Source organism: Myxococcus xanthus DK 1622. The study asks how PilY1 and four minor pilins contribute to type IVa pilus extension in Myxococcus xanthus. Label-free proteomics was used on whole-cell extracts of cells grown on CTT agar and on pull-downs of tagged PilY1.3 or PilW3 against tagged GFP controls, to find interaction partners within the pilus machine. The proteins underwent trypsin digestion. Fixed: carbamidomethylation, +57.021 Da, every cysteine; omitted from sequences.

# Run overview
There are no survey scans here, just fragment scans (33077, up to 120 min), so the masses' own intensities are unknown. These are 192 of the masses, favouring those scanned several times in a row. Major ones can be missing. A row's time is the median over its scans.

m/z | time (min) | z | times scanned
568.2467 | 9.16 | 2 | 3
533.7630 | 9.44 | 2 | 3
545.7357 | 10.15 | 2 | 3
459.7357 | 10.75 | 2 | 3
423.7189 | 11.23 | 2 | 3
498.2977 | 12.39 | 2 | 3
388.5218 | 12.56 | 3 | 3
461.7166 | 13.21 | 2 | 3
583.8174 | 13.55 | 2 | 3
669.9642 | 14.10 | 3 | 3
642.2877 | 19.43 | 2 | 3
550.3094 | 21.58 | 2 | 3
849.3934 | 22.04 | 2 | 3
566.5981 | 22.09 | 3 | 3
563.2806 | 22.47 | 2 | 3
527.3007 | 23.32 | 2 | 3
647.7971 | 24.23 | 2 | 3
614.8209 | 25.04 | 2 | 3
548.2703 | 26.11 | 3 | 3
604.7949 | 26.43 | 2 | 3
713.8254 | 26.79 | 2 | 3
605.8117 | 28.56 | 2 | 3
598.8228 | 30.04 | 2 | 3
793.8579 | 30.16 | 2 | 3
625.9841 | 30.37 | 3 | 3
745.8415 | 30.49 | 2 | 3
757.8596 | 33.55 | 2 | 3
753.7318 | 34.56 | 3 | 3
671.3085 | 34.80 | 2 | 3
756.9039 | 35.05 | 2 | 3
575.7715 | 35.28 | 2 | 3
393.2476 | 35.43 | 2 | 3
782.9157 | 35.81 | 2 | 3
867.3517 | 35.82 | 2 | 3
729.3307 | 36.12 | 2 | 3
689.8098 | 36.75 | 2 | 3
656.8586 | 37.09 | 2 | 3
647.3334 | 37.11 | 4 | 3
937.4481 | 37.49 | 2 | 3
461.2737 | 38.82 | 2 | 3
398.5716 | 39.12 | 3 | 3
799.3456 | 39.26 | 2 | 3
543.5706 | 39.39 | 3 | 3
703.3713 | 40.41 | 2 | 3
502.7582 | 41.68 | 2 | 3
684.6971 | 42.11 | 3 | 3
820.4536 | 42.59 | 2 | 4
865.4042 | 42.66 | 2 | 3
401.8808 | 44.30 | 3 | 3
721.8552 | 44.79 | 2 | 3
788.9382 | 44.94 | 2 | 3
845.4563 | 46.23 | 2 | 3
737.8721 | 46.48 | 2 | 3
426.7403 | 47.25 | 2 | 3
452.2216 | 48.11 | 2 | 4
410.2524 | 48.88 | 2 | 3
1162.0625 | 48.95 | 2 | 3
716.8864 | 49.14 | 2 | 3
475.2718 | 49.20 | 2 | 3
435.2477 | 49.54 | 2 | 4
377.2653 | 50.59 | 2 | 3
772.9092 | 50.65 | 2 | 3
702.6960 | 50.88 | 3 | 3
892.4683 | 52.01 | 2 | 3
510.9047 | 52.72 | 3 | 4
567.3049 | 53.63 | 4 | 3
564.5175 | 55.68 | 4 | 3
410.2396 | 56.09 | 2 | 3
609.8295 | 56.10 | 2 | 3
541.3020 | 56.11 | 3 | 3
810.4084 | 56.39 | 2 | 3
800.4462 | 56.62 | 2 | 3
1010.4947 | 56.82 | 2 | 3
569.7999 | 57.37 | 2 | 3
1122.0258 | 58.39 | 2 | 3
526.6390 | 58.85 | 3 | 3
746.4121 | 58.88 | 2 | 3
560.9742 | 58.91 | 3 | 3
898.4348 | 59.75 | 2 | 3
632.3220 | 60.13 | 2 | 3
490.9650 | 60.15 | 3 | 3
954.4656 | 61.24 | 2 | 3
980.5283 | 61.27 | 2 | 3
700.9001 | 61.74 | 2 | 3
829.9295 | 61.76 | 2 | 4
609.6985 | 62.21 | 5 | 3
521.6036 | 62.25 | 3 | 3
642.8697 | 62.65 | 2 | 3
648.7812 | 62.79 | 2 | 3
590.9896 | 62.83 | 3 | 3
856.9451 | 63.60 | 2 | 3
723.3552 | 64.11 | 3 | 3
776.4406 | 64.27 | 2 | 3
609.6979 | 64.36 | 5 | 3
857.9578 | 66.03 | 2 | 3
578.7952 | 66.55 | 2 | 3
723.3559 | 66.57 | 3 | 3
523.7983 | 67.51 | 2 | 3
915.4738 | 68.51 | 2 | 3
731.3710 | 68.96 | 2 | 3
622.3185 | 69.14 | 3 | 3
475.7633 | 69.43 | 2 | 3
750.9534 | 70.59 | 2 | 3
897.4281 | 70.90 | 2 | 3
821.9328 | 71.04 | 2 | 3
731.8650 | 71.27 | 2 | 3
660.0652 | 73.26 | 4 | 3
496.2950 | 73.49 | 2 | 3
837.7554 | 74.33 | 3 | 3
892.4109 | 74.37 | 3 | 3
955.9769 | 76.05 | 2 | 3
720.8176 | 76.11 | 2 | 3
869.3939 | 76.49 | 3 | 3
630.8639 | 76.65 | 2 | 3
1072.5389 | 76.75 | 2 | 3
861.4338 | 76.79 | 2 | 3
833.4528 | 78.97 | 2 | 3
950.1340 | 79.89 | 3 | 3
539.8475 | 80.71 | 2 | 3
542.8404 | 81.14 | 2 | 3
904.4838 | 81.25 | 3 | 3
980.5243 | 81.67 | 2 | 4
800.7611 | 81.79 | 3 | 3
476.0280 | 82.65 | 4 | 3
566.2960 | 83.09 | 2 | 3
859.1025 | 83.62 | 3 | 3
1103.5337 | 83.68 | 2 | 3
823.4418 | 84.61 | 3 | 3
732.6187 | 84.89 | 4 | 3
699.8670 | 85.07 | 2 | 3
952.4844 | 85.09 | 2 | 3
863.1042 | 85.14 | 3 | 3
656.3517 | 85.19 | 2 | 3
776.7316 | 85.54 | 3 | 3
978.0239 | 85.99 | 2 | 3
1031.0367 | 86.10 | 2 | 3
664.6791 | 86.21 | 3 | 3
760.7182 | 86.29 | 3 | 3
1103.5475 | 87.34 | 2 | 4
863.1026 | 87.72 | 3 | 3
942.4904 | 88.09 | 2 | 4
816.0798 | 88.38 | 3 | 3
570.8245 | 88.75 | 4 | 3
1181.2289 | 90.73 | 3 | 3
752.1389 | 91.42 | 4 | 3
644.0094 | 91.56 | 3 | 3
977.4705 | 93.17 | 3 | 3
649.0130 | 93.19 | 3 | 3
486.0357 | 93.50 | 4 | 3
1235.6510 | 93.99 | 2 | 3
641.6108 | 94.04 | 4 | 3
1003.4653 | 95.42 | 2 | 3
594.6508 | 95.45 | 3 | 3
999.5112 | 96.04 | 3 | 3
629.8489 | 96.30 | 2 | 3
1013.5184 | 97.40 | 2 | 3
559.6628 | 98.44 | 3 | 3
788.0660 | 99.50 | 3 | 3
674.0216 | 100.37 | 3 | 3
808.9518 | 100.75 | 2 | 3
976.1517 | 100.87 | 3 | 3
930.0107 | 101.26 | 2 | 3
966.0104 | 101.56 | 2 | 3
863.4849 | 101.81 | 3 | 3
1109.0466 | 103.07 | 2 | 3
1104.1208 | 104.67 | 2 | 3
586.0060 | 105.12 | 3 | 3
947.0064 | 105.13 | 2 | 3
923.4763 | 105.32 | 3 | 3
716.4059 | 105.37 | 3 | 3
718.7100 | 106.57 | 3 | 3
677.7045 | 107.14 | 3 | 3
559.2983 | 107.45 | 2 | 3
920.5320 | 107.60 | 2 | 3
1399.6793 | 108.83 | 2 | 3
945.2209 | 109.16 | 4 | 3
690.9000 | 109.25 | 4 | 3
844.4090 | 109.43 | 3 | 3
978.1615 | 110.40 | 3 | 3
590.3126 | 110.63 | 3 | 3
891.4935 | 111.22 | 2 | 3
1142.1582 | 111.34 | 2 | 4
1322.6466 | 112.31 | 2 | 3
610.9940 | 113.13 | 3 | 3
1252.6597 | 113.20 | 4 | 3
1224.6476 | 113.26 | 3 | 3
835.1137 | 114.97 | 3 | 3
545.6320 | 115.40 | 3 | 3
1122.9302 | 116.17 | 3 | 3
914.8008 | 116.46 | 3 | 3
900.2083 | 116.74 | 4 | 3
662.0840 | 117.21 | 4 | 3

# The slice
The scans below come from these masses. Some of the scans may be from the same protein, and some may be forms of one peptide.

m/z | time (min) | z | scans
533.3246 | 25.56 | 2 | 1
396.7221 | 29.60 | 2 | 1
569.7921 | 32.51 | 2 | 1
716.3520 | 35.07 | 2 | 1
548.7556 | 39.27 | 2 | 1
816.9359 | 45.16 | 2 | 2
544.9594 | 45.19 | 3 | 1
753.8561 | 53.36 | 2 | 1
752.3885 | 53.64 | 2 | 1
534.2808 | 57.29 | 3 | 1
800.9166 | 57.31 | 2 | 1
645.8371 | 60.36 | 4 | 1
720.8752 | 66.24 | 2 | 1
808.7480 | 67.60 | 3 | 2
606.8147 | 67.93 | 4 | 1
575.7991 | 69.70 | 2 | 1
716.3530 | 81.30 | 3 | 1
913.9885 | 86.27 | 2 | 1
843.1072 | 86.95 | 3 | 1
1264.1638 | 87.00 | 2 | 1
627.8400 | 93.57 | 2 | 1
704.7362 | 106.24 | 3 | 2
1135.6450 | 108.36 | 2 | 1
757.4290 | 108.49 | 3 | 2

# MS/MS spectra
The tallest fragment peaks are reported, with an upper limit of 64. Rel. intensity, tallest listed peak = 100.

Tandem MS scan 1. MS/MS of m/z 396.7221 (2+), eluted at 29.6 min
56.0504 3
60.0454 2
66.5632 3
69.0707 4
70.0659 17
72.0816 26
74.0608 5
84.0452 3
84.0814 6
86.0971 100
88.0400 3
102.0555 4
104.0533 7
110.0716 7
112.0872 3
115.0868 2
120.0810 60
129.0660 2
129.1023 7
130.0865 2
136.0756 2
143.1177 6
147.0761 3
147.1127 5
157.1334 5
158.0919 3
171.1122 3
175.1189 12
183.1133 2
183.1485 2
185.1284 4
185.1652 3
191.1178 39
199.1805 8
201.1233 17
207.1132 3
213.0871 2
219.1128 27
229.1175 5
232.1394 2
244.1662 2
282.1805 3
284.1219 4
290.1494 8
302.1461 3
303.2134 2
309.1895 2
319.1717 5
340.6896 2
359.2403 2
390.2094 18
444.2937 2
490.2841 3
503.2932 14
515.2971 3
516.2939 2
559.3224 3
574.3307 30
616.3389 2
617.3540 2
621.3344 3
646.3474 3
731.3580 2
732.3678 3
Peptide: AFALASGR
Assignment confidence: 99%
Next best: none in contention
Ions assigned: 86.0971 = imm. L/I | 120.0810 = imm. F | 191.1178 = a2 | 574.3307 = y6 | 219.1128 = b2 | 390.2094 = y4 | 503.2932 = y5 | 175.1189 = y1 | 290.1494 = b3 | 157.1334 = int AL-CO | 319.1717 = y3 | 185.1284 = int AL | 112.0872 = imm. R-NH3 | 302.1461 = y3-NH3 | 158.0919 = y1-NH3 | 60.0454 = imm. S | 232.1394 = y2

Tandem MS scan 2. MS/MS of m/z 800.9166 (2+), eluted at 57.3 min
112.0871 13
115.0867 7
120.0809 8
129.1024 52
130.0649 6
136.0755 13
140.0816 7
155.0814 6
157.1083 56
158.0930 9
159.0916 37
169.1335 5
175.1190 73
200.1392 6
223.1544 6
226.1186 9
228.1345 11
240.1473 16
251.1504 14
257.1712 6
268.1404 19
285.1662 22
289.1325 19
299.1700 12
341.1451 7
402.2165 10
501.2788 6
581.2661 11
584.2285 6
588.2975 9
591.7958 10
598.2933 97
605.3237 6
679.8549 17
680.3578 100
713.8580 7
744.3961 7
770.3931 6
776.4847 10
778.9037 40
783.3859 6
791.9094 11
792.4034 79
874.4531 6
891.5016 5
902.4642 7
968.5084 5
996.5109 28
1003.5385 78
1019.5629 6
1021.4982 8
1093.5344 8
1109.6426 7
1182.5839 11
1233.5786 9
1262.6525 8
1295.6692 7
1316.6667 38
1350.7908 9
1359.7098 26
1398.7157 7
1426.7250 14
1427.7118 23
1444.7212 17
Peptide: RQPTDTTPVWLMR
Assignment confidence: 99%
Next best: none in contention
Ions assigned: 598.2933 = b5 | 792.4034 = precursor-NH3++ | 1003.5385 = y8 | 175.1190 = y1 | 157.1083 = y1-H2O | 1316.6667 = y11 | 159.0916 = imm. W | 996.5109 = b9 | 1427.7118 = y12-NH3 | 285.1662 = b2 | 268.1404 = b2-NH3 | 289.1325 = y2-NH3 | 1444.7212 = y12 | 1426.7250 = b12 | 112.0871 = imm. R-NH3 | 791.9094 = precursor-H2O++ | 581.2661 = b5-NH3 | 1182.5839 = b10 | 402.2165 = y3-NH3 | 591.7958 = b10++ | 588.2975 = y4-NH3 | 226.1186 = int QP | 158.0930 = y1-NH3 | 1398.7157 = a12 | 1295.6692 = b11 | 713.8580 = b12++ | 605.3237 = y4 | 257.1712 = a2 | 968.5084 = a9

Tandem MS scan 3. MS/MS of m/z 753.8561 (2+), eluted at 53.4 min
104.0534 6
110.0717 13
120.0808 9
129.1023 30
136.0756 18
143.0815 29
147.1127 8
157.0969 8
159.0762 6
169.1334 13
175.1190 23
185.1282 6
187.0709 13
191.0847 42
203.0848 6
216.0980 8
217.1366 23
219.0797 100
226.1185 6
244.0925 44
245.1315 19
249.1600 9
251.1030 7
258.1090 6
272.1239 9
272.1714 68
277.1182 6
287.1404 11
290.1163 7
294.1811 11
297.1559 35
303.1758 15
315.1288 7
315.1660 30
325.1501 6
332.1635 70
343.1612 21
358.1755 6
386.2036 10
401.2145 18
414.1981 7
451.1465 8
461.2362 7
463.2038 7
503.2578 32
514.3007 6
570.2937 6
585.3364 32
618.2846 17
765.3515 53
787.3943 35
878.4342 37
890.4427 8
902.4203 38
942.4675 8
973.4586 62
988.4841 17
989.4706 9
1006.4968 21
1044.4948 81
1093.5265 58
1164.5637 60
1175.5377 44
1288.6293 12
Peptide: ADGVASQIFDAEQR
Assignment confidence: 90%
Next best: none in contention
Ions assigned: 1164.5637 = y10 | 1093.5265 = y9 | 765.3515 = y6 | 244.0925 = b3 | 878.4342 = y7 | 503.2578 = y4 | 315.1660 = a4 | 175.1190 = y1 | 1006.4968 = y8 | 343.1612 = b4 | 618.2846 = y5 | 988.4841 = y8-H2O | 303.1758 = y2 | 187.0709 = b2 | 386.2036 = a5 | 272.1239 = int DGV | 989.4706 = y8-NH3 | 120.0808 = imm. F | 216.0980 = a3 | 414.1981 = b5 | 159.0762 = a2 | 325.1501 = b4-H2O

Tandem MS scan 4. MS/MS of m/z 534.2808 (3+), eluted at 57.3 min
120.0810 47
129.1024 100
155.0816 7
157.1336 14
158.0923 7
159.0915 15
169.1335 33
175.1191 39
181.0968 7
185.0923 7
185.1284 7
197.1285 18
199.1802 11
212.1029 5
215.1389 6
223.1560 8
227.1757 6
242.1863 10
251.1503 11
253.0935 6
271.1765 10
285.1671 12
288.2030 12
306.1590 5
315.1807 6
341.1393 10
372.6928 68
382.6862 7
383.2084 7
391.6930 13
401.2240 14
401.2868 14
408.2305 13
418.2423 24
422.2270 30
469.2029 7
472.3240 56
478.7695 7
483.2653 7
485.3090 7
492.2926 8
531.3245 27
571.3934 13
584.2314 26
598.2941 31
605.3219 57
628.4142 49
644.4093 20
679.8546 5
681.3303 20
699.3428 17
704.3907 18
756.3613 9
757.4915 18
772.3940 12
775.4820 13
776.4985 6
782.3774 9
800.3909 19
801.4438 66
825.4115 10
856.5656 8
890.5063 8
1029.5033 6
Same neutral mass as scan 2, in a different charge state and at about the same time. Recurring here: scan 2's b2, b5, y1 and y4.
Peptide: RQPTDTTPVWLMR
Assignment confidence: 99%
Next best: none in contention
Ions assigned: 801.4438 = y6 | 605.3219 = y4 | 175.1191 = y1 | 598.2941 = b5 | 681.3303 = b6-H2O | 800.3909 = b7 | 704.3907 = y5 | 699.3428 = b6 | 159.0915 = imm. W | 401.2240 = y6++ | 391.6930 = b7-H2O++ | 772.3940 = a7 | 285.1671 = b2 | 782.3774 = b7-H2O | 158.0923 = y1-NH3 | 383.2084 = int PVW | 483.2653 = b4 | 306.1590 = y2
Likely also present: LKPGGEQDFGVAIIR [z=3] - 242.1863 = b2 | 288.2030 = y2 | 401.2868 = y3 | 472.3240 = y4 | 571.3934 = y5 | 628.4142 = y6 | 775.4820 = y7 | 825.4115 = b8 | 890.5063 = y8 | 1029.5033 = b10

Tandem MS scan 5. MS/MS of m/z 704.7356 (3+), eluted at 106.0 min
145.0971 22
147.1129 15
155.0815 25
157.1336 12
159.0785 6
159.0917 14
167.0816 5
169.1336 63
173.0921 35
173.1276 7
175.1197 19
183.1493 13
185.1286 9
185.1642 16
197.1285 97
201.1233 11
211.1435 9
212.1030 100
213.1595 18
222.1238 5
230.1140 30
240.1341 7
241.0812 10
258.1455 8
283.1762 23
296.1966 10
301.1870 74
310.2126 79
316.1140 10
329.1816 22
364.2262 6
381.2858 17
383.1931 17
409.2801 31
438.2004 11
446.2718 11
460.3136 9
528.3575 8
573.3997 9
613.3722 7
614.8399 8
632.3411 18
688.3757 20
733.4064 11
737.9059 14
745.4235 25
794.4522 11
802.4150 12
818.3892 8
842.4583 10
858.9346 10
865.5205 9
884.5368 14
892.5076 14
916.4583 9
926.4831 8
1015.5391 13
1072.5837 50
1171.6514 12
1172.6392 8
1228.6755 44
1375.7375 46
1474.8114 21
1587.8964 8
Peptide: ATGVPVIVFGVGMSSHLSLLK
Assignment confidence: 99%
Next best: none in contention
Ions assigned: 212.1030 = b3-H2O | 197.1285 = int VP | 310.2126 = int PVI | 301.1870 = a4 | 169.1336 = int VP-CO | 1072.5837 = y10 | 1375.7375 = y13 | 1228.6755 = b13 | 173.0921 = b2 | 409.2801 = int VPVI | 230.1140 = b3 | 155.0815 = b2-H2O | 145.0971 = a2 | 329.1816 = b4 | 1474.8114 = y14 | 688.3757 = y13++ | 213.1595 = int VI | 185.1642 = int VI-CO | 147.1129 = y1 | 892.5076 = y17++ | 737.9059 = y14++ | 1171.6514 = y11 | 201.1233 = int LS | 794.4522 = y15++ | 296.1966 = int VPV | 460.3136 = y4 | 573.3997 = y5 | 258.1455 = int TGV | 614.8399 = y12++ | 1587.8964 = y15 | 173.1276 = int LS-CO | 613.3722 = int PVIVFG | 240.1341 = int TGV-H2O | 159.0785 = int TG

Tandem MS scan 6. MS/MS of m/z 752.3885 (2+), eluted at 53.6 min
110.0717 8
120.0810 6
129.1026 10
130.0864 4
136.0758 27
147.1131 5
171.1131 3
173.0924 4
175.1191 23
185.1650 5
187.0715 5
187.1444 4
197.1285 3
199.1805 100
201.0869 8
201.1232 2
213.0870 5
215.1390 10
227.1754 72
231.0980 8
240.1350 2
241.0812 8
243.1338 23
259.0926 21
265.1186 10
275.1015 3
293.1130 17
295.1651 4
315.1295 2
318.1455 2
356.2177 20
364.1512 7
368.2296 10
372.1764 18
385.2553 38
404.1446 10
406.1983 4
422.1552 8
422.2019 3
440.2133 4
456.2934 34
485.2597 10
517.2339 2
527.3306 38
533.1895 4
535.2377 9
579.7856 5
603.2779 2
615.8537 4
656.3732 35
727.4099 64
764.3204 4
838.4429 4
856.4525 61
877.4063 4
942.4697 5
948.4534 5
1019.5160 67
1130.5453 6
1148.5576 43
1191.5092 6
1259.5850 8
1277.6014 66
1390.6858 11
Peptide: ILEEYEAEAAPLR
Assignment confidence: 99%
Next best: none in contention
Ions assigned: 199.1805 = a2 | 227.1754 = b2 | 1019.5160 = y9 | 1277.6014 = y11 | 727.4099 = y7 | 856.4525 = y8 | 1148.5576 = y10 | 385.2553 = y3 | 527.3306 = y5 | 656.3732 = y6 | 456.2934 = y4 | 136.0758 = imm. Y | 175.1191 = y1 | 243.1338 = int LE | 259.0926 = int EE | 356.2177 = b3 | 372.1764 = int LEE | 293.1130 = int EY | 1390.6858 = y12 | 265.1186 = int EY-CO | 404.1446 = int EEY-H2O | 485.2597 = b4 | 368.2296 = y3-NH3 | 215.1390 = int LE-CO | 535.2377 = int LEEY | 422.1552 = int EEY | 241.0812 = int EE-H2O | 231.0980 = int EE-CO | 1259.5850 = y11-H2O | 201.0869 = int EA | 364.1512 = int YEA | 1130.5453 = y10-H2O | 838.4429 = y8-H2O | 173.0924 = int EA-CO | 275.1015 = int EY-H2O | 240.1350 = int AAP

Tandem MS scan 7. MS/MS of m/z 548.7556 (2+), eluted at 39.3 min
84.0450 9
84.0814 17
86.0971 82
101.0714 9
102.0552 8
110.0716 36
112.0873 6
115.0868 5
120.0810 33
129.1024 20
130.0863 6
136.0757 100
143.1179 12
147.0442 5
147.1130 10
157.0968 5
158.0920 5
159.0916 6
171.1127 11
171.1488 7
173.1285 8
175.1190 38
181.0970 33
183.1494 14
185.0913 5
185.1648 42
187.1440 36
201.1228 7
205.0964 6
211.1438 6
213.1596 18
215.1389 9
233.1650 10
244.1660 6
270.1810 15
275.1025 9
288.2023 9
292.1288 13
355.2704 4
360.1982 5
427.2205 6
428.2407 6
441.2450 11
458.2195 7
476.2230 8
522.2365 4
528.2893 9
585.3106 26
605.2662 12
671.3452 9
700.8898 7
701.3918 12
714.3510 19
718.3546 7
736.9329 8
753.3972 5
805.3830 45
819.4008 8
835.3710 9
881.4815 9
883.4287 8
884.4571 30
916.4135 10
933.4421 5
Peptide: YQSIEWDR
Assignment confidence: 99%
Next best: none in contention
Ions assigned: 136.0757 = imm. Y | 86.0971 = imm. L/I | 805.3830 = y6 | 175.1190 = y1 | 292.1288 = b2 | 605.2662 = y4 | 916.4135 = y7-NH3 | 84.0450 = imm. E-H2O | 101.0714 = imm. Q | 275.1025 = b2-NH3 | 102.0552 = imm. E | 476.2230 = y3 | 718.3546 = y5 | 159.0916 = imm. W | 112.0873 = imm. R-NH3 | 158.0920 = y1-NH3 | 933.4421 = y7
Likely also present: VLGLEGPAQGR [z=2] - 213.1596 = b2 | 270.1810 = b3 | 360.1982 = y3 | 528.2893 = y5 | 585.3106 = y6 | 714.3510 = y7 | 884.4571 = y9

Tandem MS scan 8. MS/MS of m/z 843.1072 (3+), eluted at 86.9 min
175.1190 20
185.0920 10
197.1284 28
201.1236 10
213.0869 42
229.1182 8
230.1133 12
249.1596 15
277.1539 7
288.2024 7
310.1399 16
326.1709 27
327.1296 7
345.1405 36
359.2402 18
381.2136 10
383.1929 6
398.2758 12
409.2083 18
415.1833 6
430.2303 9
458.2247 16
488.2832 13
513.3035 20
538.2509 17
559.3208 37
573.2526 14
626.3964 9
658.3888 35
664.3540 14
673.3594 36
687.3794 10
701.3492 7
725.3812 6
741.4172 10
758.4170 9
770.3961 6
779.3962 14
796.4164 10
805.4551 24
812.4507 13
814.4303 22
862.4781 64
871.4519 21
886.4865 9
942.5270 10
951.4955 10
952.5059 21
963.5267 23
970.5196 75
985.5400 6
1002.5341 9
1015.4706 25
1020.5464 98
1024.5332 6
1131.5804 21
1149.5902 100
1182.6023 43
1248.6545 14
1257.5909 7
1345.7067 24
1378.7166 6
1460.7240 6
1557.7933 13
Peptide: SAADIDKLGVPDPVEGTGFVAEAIR
Assignment confidence: 99%
Next best: none in contention
Ions assigned: 1149.5902 = y11 | 1020.5464 = y10 | 970.5196 = b10 | 862.4781 = y8 | 1182.6023 = b12 | 213.0869 = int PD | 559.3208 = y5 | 345.1405 = b4 | 673.3594 = y13++ | 658.3888 = y6 | 197.1284 = int VP | 326.1709 = int PVE | 1345.7067 = y13 | 805.4551 = y7 | 963.5267 = y9 | 814.4303 = b8 | 952.5059 = b10-H2O | 871.4519 = b9 | 1131.5804 = y11-H2O | 175.1190 = y1 | 359.2402 = y3 | 409.2083 = int VPDP | 538.2509 = int PDPVE | 310.1399 = int PDP | 458.2247 = b5 | 664.3540 = y13-H2O++ | 779.3962 = y15++ | 573.2526 = b6 | 1248.6545 = y12 | 1557.7933 = y15 | 488.2832 = y4 | 398.2758 = int KLGV | 230.1133 = b3 | 185.0920 = int PD-CO | 942.5270 = a10 | 201.1236 = int DI-CO | 796.4164 = b8-H2O | 1002.5341 = y10-H2O | 430.2303 = a5 | 229.1182 = int DI | 701.3492 = b7 | 288.2024 = y2 | 327.1296 = b4-H2O | 383.1929 = int PVEG | 415.1833 = int ADID | 770.3961 = y15-H2O++ | 1378.7166 = b14

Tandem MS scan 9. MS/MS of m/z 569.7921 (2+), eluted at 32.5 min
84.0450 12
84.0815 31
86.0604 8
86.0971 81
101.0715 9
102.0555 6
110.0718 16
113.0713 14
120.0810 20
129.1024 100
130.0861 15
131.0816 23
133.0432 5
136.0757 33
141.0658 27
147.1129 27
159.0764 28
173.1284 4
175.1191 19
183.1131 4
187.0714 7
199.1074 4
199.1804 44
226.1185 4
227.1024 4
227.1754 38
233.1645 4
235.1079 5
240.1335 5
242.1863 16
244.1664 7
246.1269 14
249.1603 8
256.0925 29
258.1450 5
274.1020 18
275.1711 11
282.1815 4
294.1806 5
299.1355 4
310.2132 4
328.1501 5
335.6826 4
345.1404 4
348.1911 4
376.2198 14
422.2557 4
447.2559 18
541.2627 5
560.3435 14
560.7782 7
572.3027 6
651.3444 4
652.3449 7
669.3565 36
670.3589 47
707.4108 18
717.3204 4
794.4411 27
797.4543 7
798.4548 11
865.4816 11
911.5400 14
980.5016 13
Peptide: GTDASFIATGAK
Assignment confidence: 99%
Next best: none in contention
Ions assigned: 129.1024 = y1-H2O | 86.0971 = imm. L/I | 84.0815 = imm. K-NH3 | 256.0925 = b3-H2O | 159.0764 = b2 | 141.0658 = b2-H2O | 794.4411 = y8 | 147.1129 = y1 | 131.0816 = a2 | 120.0810 = imm. F | 274.1020 = b3 | 447.2559 = y5 | 707.4108 = y7 | 130.0861 = y1-NH3 | 560.3435 = y6 | 376.2198 = y4 | 980.5016 = y10 | 865.4816 = y9 | 275.1711 = y3 | 187.0714 = int DA | 235.1079 = int SF | 258.1450 = y3-NH3 | 348.1911 = int SFI | 345.1404 = b4

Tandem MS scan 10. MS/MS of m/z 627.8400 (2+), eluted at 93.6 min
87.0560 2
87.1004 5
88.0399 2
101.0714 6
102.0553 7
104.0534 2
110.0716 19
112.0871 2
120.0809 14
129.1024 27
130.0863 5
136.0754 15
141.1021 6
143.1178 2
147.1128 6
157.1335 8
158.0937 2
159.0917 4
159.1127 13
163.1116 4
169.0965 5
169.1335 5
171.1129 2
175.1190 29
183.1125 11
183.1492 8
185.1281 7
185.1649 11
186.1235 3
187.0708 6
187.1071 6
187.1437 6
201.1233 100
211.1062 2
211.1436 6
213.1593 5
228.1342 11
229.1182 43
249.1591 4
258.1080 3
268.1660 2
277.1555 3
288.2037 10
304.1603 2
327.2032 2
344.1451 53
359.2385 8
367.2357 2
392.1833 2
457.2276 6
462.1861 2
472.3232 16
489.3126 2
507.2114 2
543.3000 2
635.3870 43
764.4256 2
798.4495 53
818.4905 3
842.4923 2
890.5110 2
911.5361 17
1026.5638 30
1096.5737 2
Peptide: DLDLYYLALR
Assignment confidence: 99%
Next best: none in contention
Ions assigned: 201.1233 = a2 | 344.1451 = b3 | 798.4495 = y6 | 635.3870 = y5 | 229.1182 = b2 | 1026.5638 = y8 | 175.1190 = y1 | 911.5361 = y7 | 472.3232 = y4 | 136.0754 = imm. Y | 288.2037 = y2 | 359.2385 = y3 | 157.1335 = int LA-CO | 185.1281 = int LA | 457.2276 = b4 | 249.1591 = int LY-CO | 277.1555 = int LY | 392.1833 = int DLY | 112.0871 = imm. R-NH3 | 211.1062 = b2-H2O | 88.0399 = a1 | 158.0937 = y1-NH3

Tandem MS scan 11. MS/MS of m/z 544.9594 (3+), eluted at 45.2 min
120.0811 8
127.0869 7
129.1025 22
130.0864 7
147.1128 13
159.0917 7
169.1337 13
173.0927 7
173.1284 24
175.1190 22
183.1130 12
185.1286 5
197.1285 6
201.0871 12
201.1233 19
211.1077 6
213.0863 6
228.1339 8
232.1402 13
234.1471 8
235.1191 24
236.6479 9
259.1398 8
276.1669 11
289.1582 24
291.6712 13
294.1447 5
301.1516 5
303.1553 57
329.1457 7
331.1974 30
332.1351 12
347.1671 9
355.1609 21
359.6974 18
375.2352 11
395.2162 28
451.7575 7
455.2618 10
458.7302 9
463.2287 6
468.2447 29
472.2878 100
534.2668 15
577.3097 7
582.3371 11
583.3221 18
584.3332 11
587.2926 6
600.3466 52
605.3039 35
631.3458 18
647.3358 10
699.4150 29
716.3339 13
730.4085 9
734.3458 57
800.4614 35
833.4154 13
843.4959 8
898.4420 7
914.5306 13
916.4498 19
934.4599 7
Peptide: HPDLAAEVTVQPVTR
Assignment confidence: 99%
Next best: none in contention
Ions assigned: 472.2878 = y4 | 734.3458 = b7 | 303.1553 = b6++ | 600.3466 = y5 | 605.3039 = b6 | 800.4614 = y7 | 468.2447 = int PDLAA | 699.4150 = y6 | 173.1284 = int VT-CO | 235.1191 = b2 | 175.1190 = y1 | 916.4498 = b9-H2O | 201.1233 = int VT | 583.3221 = y5-NH3 | 534.2668 = b5 | 833.4154 = b8 | 291.6712 = y5-H2O++ | 716.3339 = b7-H2O | 169.1337 = int PV-CO | 183.1130 = int VT-H2O | 201.0871 = int AE | 332.1351 = b3-H2O | 375.2352 = y3 | 582.3371 = y5-H2O | 276.1669 = y2 | 455.2618 = y4-NH3 | 458.7302 = b9-H2O++ | 236.6479 = y4++ | 228.1339 = y4-NH3++ | 259.1398 = y2-NH3 | 934.4599 = b9 | 173.0927 = int AE-CO | 577.3097 = y11-NH3++ | 197.1285 = int PV | 587.2926 = b6-H2O | 213.0863 = int PD | 463.2287 = b4 | 185.1286 = int LA

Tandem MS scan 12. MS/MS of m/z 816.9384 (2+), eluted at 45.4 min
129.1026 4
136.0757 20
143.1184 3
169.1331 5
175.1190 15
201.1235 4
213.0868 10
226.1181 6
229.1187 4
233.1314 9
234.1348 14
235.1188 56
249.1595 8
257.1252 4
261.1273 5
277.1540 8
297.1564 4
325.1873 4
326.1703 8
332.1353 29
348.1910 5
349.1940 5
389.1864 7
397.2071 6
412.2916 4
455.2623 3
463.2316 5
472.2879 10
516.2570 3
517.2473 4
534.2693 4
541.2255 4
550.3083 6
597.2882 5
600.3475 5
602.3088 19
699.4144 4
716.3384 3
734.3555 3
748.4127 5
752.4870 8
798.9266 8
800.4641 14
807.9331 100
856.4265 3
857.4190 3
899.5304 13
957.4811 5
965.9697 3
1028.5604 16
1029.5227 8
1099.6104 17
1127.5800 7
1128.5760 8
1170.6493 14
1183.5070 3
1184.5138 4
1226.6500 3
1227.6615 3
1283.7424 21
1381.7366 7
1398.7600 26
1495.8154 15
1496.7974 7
Same neutral mass as scan 11, in a different charge state and at about the same time. Recurring here: that scan's b4, b5, b7, y1, y4, y5, y6 and y7.
Peptide: HPDLAAEVTVQPVTR
Assignment confidence: 99%
Next best: none in contention
Ions assigned: 807.9331 = precursor-H2O++ | 235.1188 = b2 | 332.1353 = b3-H2O | 1398.7600 = y13 | 1283.7424 = y12 | 1099.6104 = y10 | 175.1190 = y1 | 1495.8154 = y14 | 1170.6493 = y11 | 800.4641 = y7 | 899.5304 = y8 | 213.0868 = int PD | 472.2879 = y4 | 326.1703 = int PDL | 1381.7366 = y13-NH3 | 226.1181 = int QP | 397.2071 = int PDLA | 550.3083 = y10++ | 748.4127 = y14++ | 600.3475 = y5 | 463.2316 = b4 | 597.2882 = int PDLAAE | 699.4144 = y6 | 201.1235 = int VT | 534.2693 = b5 | 229.1187 = int DL | 325.1873 = int VQP | 455.2623 = y4-NH3 | 734.3555 = b7 | 516.2570 = b5-H2O | 716.3384 = b7-H2O

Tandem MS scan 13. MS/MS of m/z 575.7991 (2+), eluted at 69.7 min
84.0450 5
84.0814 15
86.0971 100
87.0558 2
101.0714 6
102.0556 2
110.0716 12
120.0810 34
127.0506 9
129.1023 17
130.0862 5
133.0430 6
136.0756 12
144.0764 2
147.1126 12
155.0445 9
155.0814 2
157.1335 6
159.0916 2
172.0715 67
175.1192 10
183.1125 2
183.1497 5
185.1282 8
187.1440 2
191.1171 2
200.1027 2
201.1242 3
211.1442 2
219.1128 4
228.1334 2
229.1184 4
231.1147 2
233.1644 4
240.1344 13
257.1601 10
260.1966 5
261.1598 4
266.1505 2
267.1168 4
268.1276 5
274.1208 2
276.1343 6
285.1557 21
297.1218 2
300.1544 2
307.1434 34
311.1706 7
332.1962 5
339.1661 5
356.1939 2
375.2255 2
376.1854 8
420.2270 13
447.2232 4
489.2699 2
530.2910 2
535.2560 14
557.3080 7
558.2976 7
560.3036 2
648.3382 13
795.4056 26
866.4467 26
Peptide: GNIAFLDLCK
Assignment confidence: 99%
Next best: none in contention
Ions assigned: 86.0971 = imm. L/I | 172.0715 = b2 | 120.0810 = imm. F | 307.1434 = y2 | 795.4056 = y6 | 866.4467 = y7 | 285.1557 = b3 | 129.1023 = y1-H2O | 84.0814 = imm. K-NH3 | 535.2560 = y4 | 420.2270 = y3 | 648.3382 = y5 | 147.1126 = y1 | 257.1601 = a3 | 155.0445 = b2-NH3 | 376.1854 = int FLD | 185.1282 = int IA | 157.1335 = int IA-CO | 133.0430 = imm. C(cam) | 130.0862 = y1-NH3 | 268.1276 = b3-NH3 | 332.1962 = int IAF | 339.1661 = b4-NH3 | 219.1128 = int AF | 233.1644 = int FL-CO | 447.2232 = int AFLD | 229.1184 = int LD | 261.1598 = int FL | 201.1242 = int LD-CO | 274.1208 = int LC | 356.1939 = b4 | 191.1171 = int AF-CO | 87.0558 = imm. N | 489.2699 = int FLDL | 144.0764 = a2 | 228.1334 = int NI

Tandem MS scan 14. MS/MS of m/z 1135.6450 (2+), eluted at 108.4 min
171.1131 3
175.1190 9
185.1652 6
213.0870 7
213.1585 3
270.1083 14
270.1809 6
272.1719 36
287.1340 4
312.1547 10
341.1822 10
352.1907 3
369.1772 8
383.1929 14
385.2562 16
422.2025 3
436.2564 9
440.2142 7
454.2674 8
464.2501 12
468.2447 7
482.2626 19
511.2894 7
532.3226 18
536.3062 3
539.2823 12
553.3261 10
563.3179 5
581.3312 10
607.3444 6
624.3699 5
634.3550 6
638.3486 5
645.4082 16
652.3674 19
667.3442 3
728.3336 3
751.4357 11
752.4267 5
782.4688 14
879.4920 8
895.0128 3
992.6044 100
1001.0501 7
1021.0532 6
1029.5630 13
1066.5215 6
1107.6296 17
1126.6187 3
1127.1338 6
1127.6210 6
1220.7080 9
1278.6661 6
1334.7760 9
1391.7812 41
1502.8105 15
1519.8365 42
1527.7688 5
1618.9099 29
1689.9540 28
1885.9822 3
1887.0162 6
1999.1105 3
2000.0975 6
Peptide: VLGPDVAVQGNLDPLHLFLPR
Assignment confidence: 90%
Next best: none in contention
Ions assigned: 992.6044 = y8 | 1519.8365 = y13 | 1391.7812 = y12 | 272.1719 = y2 | 1618.9099 = y14 | 1689.9540 = y15 | 652.3674 = b7 | 482.2626 = b5 | 532.3226 = y4 | 1107.6296 = y9 | 385.2562 = y3 | 645.4082 = y5 | 1502.8105 = y13-NH3 | 782.4688 = y6 | 270.1083 = int GPD | 383.1929 = int LGPD | 1029.5630 = y19++ | 464.2501 = b5-H2O | 751.4357 = b8 | 581.3312 = b6 | 312.1547 = int PDV | 175.1190 = y1 | 1220.7080 = y10 | 879.4920 = b9 | 454.2674 = a5 | 369.1772 = int GPDV | 213.0870 = int PD | 440.2142 = int NLDP | 1001.0501 = y18++ | 1278.6661 = b13 | 185.1652 = a2 | 634.3550 = b7-H2O | 270.1809 = b3 | 1021.0532 = y19-NH3++ | 2000.0975 = b19 isotope | 1887.0162 = y17-NH3 | 1127.1338 = precursor-NH3++ | 624.3699 = a7 | 563.3179 = b6-H2O | 171.1131 = int LG | 1999.1105 = b19 | 895.0128 = y16++ | 213.1585 = b2 | 1126.6187 = precursor-H2O++

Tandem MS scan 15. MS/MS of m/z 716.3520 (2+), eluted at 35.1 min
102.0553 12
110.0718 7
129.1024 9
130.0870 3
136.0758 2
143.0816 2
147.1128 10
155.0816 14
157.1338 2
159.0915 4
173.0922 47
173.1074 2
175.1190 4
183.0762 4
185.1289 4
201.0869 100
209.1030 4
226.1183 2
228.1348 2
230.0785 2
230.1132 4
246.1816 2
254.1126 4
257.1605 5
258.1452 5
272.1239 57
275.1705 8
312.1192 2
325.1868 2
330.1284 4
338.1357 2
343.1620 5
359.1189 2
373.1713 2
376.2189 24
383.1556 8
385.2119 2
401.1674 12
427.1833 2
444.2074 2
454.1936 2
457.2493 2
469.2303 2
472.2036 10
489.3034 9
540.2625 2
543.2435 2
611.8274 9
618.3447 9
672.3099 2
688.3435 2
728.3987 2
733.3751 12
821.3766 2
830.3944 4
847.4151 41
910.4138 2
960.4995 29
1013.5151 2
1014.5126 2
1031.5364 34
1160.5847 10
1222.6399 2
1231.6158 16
Peptide: AEAEALNDELTQK
Assignment confidence: 99%
Next best: none in contention
Ions assigned: 201.0869 = b2 | 272.1239 = b3 | 173.0922 = a2 | 847.4151 = y7 | 1031.5364 = y9 | 960.4995 = y8 | 376.2189 = y3 | 1231.6158 = y11 | 733.3751 = y6 | 102.0553 = imm. E | 401.1674 = b4 | 147.1128 = y1 | 1160.5847 = y10 | 472.2036 = b5 | 618.3447 = y5 | 489.3034 = y4 | 129.1024 = y1-H2O | 275.1705 = y2 | 383.1556 = b4-H2O | 258.1452 = y2-NH3 | 257.1605 = y2-H2O | 343.1620 = int LND | 183.0762 = b2-H2O | 330.1284 = int EAE | 830.3944 = y7-NH3 | 254.1126 = b3-H2O | 230.1132 = int TQ | 185.1289 = int AL | 130.0870 = y1-NH3 | 373.1713 = a4 | 454.1936 = b5-H2O | 359.1189 = int NDE | 157.1338 = int AL-CO | 228.1348 = int LN | 444.2074 = a5 | 1014.5126 = y9-NH3 | 312.1192 = int EAE-H2O | 230.0785 = int ND

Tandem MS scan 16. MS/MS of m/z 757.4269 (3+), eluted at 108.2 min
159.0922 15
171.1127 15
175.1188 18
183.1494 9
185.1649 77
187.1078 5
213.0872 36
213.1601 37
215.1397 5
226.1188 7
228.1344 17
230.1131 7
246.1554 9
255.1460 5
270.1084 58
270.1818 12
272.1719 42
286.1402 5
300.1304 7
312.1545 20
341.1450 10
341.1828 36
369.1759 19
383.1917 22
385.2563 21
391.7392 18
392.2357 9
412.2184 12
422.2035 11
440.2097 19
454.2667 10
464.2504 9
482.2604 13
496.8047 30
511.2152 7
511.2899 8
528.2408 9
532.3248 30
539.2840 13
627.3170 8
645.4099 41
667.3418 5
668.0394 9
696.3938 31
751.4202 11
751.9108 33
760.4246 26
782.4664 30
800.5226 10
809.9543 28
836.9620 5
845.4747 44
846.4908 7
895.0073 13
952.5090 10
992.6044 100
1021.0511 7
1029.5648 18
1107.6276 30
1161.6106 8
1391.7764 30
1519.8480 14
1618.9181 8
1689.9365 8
The same neutral mass as scan 14, in a different charge state and at about the same time. Shared peaks include that scan's y8, y9, y12, y13, y14, y15, y16++ and y19++.
Peptide: VLGPDVAVQGNLDPLHLFLPR
Assignment confidence: 99%
Next best: none in contention
Ions assigned: 992.6044 = y8 | 185.1649 = a2 | 270.1084 = int GPD | 845.4747 = y15++ | 272.1719 = y2 | 645.4099 = y5 | 213.1601 = b2 | 213.0872 = int PD | 751.9108 = y13-NH3++ | 696.3938 = y12++ | 496.8047 = y8++ | 782.4664 = y6 | 1107.6276 = y9 | 532.3248 = y4 | 1391.7764 = y12 | 809.9543 = y14++ | 760.4246 = y13++ | 383.1917 = int LGPD | 385.2563 = y3 | 312.1545 = int PDV | 369.1759 = int GPDV | 175.1188 = y1 | 1029.5648 = y19++ | 391.7392 = y6++ | 228.1344 = int VQ | 171.1127 = int LG | 1519.8480 = y13 | 482.2604 = b5 | 895.0073 = y16++ | 270.1818 = b3 | 454.2667 = a5 | 464.2504 = b5-H2O | 1689.9365 = y15 | 1618.9181 = y14 | 300.1304 = int QGN | 1021.0511 = y19-NH3++ | 255.1460 = y2-NH3 | 286.1402 = int DVA | 836.9620 = y15-NH3++

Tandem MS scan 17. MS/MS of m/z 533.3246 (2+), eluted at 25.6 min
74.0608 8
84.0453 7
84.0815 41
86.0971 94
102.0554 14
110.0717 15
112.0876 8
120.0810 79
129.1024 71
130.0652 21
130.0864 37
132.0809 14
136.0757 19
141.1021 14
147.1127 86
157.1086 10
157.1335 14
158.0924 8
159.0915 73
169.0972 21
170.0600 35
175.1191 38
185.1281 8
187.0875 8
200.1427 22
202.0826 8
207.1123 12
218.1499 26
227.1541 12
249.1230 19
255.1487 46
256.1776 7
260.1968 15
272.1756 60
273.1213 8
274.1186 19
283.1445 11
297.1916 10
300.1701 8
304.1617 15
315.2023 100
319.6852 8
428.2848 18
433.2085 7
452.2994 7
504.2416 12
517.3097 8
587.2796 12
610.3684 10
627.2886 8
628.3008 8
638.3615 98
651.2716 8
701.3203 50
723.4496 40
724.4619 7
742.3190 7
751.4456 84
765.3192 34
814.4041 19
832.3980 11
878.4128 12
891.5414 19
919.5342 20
Peptide: RVPVGELPAK
Assignment confidence: 99%
Next best: none in contention
Ions assigned: 315.2023 = y3 | 638.3615 = b6 | 86.0971 = imm. L/I | 147.1127 = y1 | 751.4456 = b7 | 129.1024 = y1-H2O | 84.0815 = imm. K-NH3 | 723.4496 = a7 | 130.0864 = y1-NH3 | 218.1499 = y2 | 919.5342 = b9 | 891.5414 = a9 | 428.2848 = y4 | 102.0554 = imm. E | 297.1916 = y3-H2O | 610.3684 = a6 | 319.6852 = b6++ | 112.0876 = imm. R-NH3 | 452.2994 = b4 | 84.0453 = imm. E-H2O | 256.1776 = b2

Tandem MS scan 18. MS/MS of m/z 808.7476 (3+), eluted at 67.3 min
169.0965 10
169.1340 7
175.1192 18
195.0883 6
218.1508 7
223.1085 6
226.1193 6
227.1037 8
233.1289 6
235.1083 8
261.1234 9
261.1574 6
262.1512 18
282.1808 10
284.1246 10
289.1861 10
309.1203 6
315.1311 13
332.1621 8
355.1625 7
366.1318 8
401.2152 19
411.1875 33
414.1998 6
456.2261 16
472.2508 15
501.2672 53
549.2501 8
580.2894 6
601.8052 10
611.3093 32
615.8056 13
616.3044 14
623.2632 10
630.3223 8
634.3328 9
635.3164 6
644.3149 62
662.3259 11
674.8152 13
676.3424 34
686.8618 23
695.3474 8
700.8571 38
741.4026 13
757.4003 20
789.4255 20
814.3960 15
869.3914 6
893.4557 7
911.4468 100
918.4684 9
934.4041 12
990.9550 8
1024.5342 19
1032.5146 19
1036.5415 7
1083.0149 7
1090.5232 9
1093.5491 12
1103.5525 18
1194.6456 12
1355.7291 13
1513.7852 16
Peptide: AGPEGHIFNLGHGILPPTDPDAAK
Assignment confidence: 99%
Next best: none in contention
Ions assigned: 911.4468 = y9 | 644.3149 = b13++ | 501.2672 = y5 | 700.8571 = b14++ | 411.1875 = int PPTD | 757.4003 = b15++ | 1024.5342 = y10 | 456.2261 = y9++ | 1513.7852 = b15 | 814.3960 = y8 | 616.3044 = y6 | 615.8056 = b12++ | 1194.6456 = y12 | 1093.5491 = b11 | 662.3259 = b7 | 289.1861 = y3 | 284.1246 = int GPE | 634.3328 = a7 | 549.2501 = b6 | 227.1037 = int PE | 218.1508 = y2 | 355.1625 = b4 | 195.0883 = int GH | 635.3164 = b13-H2O++ | 226.1193 = b3

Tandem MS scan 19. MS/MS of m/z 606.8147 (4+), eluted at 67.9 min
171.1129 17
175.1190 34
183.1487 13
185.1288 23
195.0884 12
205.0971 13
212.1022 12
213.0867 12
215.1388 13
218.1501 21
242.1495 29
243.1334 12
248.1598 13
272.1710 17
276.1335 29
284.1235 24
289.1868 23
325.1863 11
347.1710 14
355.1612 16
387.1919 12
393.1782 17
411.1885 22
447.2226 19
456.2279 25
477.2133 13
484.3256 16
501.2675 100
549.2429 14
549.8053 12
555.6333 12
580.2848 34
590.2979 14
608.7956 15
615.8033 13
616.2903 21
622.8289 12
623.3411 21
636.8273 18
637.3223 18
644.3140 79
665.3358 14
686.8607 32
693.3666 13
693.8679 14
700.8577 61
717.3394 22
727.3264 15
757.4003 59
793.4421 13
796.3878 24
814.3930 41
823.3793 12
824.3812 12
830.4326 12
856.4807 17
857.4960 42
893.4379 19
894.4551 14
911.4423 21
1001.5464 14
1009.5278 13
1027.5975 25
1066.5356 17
The same neutral mass as scan 18, at another charge. Recurring here: scan 18's b15++, y2, y3, y5, y6, y8, y9 and y9++.
Peptide: AGPEGHIFNLGHGILPPTDPDAAK
Assignment confidence: 99%
Next best: none in contention
Ions assigned: 501.2675 = y5 | 644.3140 = b13++ | 700.8577 = b14++ | 757.4003 = b15++ | 814.3930 = y8 | 456.2279 = y9++ | 284.1235 = int GPE | 796.3878 = y8-H2O | 289.1868 = y3 | 717.3394 = y7 | 411.1885 = int PPTD | 616.2903 = y6 | 911.4423 = y9 | 218.1501 = y2 | 447.2226 = y9-H2O++ | 893.4379 = y9-H2O | 171.1129 = int LG | 355.1612 = b4 | 549.2429 = b6 | 615.8033 = b12++ | 387.1919 = y4-NH3 | 213.0867 = int DP | 195.0884 = int GH

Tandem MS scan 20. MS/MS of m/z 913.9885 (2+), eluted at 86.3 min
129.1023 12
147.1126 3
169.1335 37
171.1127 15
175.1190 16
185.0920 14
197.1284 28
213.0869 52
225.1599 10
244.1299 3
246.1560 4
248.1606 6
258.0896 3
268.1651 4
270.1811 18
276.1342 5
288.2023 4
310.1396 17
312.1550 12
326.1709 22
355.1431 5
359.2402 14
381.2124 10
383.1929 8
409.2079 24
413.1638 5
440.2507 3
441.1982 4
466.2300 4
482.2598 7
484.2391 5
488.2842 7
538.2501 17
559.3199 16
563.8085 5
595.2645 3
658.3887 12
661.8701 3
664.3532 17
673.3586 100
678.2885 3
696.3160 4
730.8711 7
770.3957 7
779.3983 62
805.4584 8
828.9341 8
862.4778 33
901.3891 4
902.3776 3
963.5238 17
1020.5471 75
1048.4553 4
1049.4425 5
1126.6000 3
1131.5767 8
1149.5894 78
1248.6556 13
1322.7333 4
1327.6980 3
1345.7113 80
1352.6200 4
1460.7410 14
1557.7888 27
Compared with scan 8, the neutral mass is about 700.34 Da lighter. The peaks in common include that scan's y9, y10, y11, y12, y13, y13++, y15 and y15++. Moved by the same mass: scan 8's b9 to 171.1127 (b2 here), b10 to 270.1811 (b3 here), b12 to 482.2598 (b5 here).
Peptide: LGVPDPVEGTGFVAEAIR
Assignment confidence: 99%
Next best: none in contention
Ions assigned: 673.3586 = y13++ | 1345.7113 = y13 | 1149.5894 = y11 | 1020.5471 = y10 | 779.3983 = y15++ | 213.0869 = int PD | 169.1335 = int VP-CO | 862.4778 = y8 | 197.1284 = int VP | 1557.7888 = y15 | 409.2079 = int VPDP | 326.1709 = int PVE | 270.1811 = b3 | 664.3532 = y13-H2O++ | 538.2501 = int PDPVE | 963.5238 = y9 | 310.1396 = int PDP | 559.3199 = y5 | 175.1190 = y1 | 171.1127 = b2 | 359.2402 = y3 | 1460.7410 = y14 | 185.0920 = int PD-CO | 1248.6556 = y12 | 312.1550 = int VPD | 658.3887 = y6 | 828.9341 = y16++ | 805.4584 = y7 | 383.1929 = int PVEG | 1131.5767 = y11-H2O | 730.8711 = y14++ | 488.2842 = y4 | 482.2598 = b5 | 770.3957 = y15-H2O++ | 484.2391 = int PVEGT | 441.1982 = int DPVE | 288.2023 = y2 | 1327.6980 = y13-H2O

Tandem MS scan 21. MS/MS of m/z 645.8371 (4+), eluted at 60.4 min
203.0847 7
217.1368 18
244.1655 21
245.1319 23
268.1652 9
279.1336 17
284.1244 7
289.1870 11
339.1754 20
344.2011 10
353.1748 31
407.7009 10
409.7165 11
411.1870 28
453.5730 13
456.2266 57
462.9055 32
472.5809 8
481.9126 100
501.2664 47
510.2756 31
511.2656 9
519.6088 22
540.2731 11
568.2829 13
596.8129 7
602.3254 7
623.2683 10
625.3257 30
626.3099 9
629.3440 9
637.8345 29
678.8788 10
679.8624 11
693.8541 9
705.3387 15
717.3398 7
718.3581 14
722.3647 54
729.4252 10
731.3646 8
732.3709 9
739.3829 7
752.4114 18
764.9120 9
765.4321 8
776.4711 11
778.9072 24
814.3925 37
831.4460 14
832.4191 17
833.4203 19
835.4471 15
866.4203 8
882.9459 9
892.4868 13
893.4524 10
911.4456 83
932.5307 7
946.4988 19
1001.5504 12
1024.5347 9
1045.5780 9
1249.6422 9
Against scan 19, this peptide measures about 156.09 Da heavier. Recurring here: that scan's y3, y5, y7, y8, y9 and y9++. Moved by the same mass, divided by the ion's charge: scan 19's b6 to 705.3387 (b7 here), b12++ to 693.8541 (b13++ here), b13++ to 722.3647 (b14++ here), b14++ to 778.9072 (b15++ here), b15++ to 835.4471 (b16++ here).
Peptide: RAGPEGHIFNLGHGILPPTDPDAAK
Assignment confidence: 99%
Next best: none in contention
Ions assigned: 481.9126 = b14+++ | 911.4456 = y9 | 456.2266 = y9++ | 722.3647 = b14++ | 501.2664 = y5 | 814.3925 = y8 | 462.9055 = b13+++ | 353.1748 = b7++ | 625.3257 = b12++ | 411.1870 = int PPTD | 778.9072 = b15++ | 519.6088 = b15+++ | 705.3387 = b7 | 835.4471 = b16++ | 568.2829 = b6 | 409.7165 = b8++ | 540.2731 = b10++ | 289.1870 = y3 | 623.2683 = int PPTDPD | 407.7009 = y8++ | 693.8541 = b13++ | 1249.6422 = b12 | 511.2656 = b5 | 1024.5347 = y10 | 717.3398 = y7 | 284.1244 = int GPE | 596.8129 = b11++

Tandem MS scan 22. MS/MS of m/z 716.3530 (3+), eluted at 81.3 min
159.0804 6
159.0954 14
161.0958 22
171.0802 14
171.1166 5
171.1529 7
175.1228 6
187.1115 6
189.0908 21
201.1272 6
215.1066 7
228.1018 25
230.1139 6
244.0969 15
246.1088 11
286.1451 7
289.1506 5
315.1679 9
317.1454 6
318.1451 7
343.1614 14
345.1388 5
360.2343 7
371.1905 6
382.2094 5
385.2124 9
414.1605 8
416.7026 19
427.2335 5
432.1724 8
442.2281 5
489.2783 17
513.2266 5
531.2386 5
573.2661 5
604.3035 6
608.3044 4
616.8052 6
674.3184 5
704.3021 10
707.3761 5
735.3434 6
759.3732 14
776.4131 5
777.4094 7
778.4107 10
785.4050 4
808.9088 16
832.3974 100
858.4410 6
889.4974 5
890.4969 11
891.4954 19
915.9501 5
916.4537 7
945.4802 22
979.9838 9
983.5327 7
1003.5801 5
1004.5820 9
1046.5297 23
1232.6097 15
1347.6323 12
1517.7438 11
Peptide: STGADVVGLDWTLPMDEGRK
Assignment confidence: 99%
Next best: none in contention
Ions assigned: 832.3974 = y7 | 1046.5297 = y9 | 945.4802 = y8 | 416.7026 = y7++ | 489.2783 = y4 | 808.9088 = y14++ | 1232.6097 = y10 | 343.1614 = int GADV | 759.3732 = y13++ | 1347.6323 = y11 | 1517.7438 = y13 | 246.1088 = b3 | 979.9838 = y18++ | 414.1605 = b5-H2O | 432.1724 = b5 | 916.4537 = y16++ isotope | 360.2343 = y3 | 604.3035 = y5 | 616.8052 = y10++ | 371.1905 = int DVVG | 735.3434 = y6 | 858.4410 = y15++ | 230.1139 = int TGA | 317.1454 = b4 | 345.1388 = int TGAD | 674.3184 = y11++ | 513.2266 = b6-H2O | 289.1506 = a4 | 531.2386 = b6 | 915.9501 = y16++

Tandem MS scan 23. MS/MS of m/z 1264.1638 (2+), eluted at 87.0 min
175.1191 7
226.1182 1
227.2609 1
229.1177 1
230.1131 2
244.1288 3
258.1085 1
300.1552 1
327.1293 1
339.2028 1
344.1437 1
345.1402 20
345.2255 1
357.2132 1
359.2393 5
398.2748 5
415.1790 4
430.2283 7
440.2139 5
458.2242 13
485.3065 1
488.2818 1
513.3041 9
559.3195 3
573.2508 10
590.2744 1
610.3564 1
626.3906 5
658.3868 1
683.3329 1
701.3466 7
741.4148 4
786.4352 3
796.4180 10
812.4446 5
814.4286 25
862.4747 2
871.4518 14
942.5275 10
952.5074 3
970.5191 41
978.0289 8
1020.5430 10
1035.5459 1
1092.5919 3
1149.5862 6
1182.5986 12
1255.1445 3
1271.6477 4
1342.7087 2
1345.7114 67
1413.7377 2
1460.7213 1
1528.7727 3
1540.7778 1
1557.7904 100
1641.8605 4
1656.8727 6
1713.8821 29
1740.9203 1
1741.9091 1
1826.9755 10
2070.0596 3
Same neutral mass as scan 8, in a different charge state and at about the same time. Recurring here: scan 8's y4, y5, y6, y8, y10, y11, y13 and y15.
Peptide: SAADIDKLGVPDPVEGTGFVAEAIR
Assignment confidence: 90%
Next best: none in contention
Ions assigned: 1557.7904 = y15 | 1345.7114 = y13 | 970.5191 = b10 | 1713.8821 = y17 | 814.4286 = b8 | 345.1402 = b4 | 871.4518 = b9 | 458.2242 = b5 | 1182.5986 = b12 | 1826.9755 = y18 | 1020.5430 = y10 | 796.4180 = b8-H2O | 942.5275 = a10 | 573.2508 = b6 | 978.0289 = y19++ | 175.1191 = y1 | 430.2283 = a5 | 701.3466 = b7 | 1149.5862 = y11 | 398.2748 = int KLGV | 440.2139 = b5-H2O | 359.2393 = y3 | 415.1790 = int ADID | 559.3195 = y5 | 952.5074 = b10-H2O | 244.1288 = int DK | 1255.1445 = precursor-H2O++ | 786.4352 = a8 | 230.1131 = b3 | 862.4747 = y8 | 327.1293 = b4-H2O | 357.2132 = int IDK | 658.3868 = y6 | 344.1437 = int DID | 229.1177 = int DI | 300.1552 = int ADI | 488.2818 = y4 | 258.1085 = int AAD | 683.3329 = b7-H2O | 1035.5459 = y20++

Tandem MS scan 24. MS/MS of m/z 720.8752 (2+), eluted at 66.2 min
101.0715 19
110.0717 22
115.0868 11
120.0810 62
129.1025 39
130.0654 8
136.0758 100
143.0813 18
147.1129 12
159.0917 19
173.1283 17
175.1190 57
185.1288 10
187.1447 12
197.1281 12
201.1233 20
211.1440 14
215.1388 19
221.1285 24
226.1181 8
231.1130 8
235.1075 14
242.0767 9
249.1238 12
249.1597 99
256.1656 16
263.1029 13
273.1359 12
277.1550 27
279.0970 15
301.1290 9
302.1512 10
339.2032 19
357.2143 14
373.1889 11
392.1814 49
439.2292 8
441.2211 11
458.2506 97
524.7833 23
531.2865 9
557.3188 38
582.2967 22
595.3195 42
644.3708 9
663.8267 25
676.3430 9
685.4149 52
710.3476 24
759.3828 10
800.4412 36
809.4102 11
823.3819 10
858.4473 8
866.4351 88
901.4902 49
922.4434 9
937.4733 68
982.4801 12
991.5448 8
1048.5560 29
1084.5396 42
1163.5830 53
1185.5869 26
Peptide: AALTFAGVDGVTYR
Assignment confidence: 99%
Next best: none in contention
Ions assigned: 136.0758 = imm. Y | 866.4351 = y8 | 937.4733 = y9 | 120.0810 = imm. F | 175.1190 = y1 | 595.3195 = y5 | 1084.5396 = y10 | 1185.5869 = y11 | 710.3476 = y6 | 339.2032 = b4-H2O | 143.0813 = b2 | 256.1656 = b3 | 357.2143 = b4 | 809.4102 = y7 | 115.0868 = a2 | 439.2292 = y3
Likely also present: LYDFTDKVPWR [z=2] - 277.1550 = b2 | 392.1814 = b3 | 458.2506 = y3 | 557.3188 = y4 | 685.4149 = y5 | 800.4412 = y6 | 901.4902 = y7 | 1048.5560 = y8 | 1163.5830 = y9

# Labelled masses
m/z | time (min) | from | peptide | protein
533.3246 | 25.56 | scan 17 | RVPVGELPAK | Chromosome segregation protein SMC (Q1D6I0)
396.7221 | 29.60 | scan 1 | AFALASGR | Chromosome segregation protein SMC (Q1D6I0)
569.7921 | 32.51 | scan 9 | GTDASFIATGAK | Chromosome segregation protein SMC (Q1D6I0)
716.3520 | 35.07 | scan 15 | AEAEALNDELTQK | Chromosome segregation protein SMC (Q1D6I0)
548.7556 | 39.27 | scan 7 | YQSIEWDR | Chromosome segregation protein SMC (Q1D6I0)
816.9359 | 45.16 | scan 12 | HPDLAAEVTVQPVTR | hemE
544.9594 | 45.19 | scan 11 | HPDLAAEVTVQPVTR | hemE
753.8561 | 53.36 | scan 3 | ADGVASQIFDAEQR | Chromosome segregation protein SMC (Q1D6I0)
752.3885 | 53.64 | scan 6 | ILEEYEAEAAPLR | Chromosome segregation protein SMC (Q1D6I0)
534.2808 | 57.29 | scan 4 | RQPTDTTPVWLMR | hemE
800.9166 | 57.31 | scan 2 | RQPTDTTPVWLMR | hemE
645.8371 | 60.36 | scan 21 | RAGPEGHIFNLGHGILPPTDPDAAK | hemE
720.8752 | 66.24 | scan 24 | AALTFAGVDGVTYR | Chromosome segregation protein SMC (Q1D6I0)
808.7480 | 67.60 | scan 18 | AGPEGHIFNLGHGILPPTDPDAAK | hemE
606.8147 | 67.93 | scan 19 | AGPEGHIFNLGHGILPPTDPDAAK | hemE
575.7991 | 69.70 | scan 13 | GNIAFLDLCK | hemE
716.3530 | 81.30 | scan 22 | STGADVVGLDWTLPMDEGRK | hemE
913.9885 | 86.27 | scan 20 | LGVPDPVEGTGFVAEAIR | hemE
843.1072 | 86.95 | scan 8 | SAADIDKLGVPDPVEGTGFVAEAIR | hemE
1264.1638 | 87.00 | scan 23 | SAADIDKLGVPDPVEGTGFVAEAIR | hemE
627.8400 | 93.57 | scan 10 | DLDLYYLALR | Chromosome segregation protein SMC (Q1D6I0)
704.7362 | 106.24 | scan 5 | ATGVPVIVFGVGMSSHLSLLK | hemE
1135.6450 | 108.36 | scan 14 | VLGPDVAVQGNLDPLHLFLPR | hemE
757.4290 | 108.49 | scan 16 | VLGPDVAVQGNLDPLHLFLPR | hemE

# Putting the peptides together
- Scans 1, 3, 6, 7, 9, 10, 15, 17 and 24: 9 peptides of Chromosome segregation protein SMC (MXAN_3550, Q1D6I0). These scans cover residues 53-64, 68-81, 204-217, 365-377, 433-445, 531-538 and 542-569 of its 633 residues.
- Scans 2, 4, 5, 8, 11, 12, 13, 14, 16, 18, 19, 20, 21, 22 and 23: 10 peptides of Uroporphyrinogen decarboxylase (hemE, Q1D1F0). These scans cover residues 11-23, 37-61, 99-123, 230-291 and 304-328 of its 348 residues.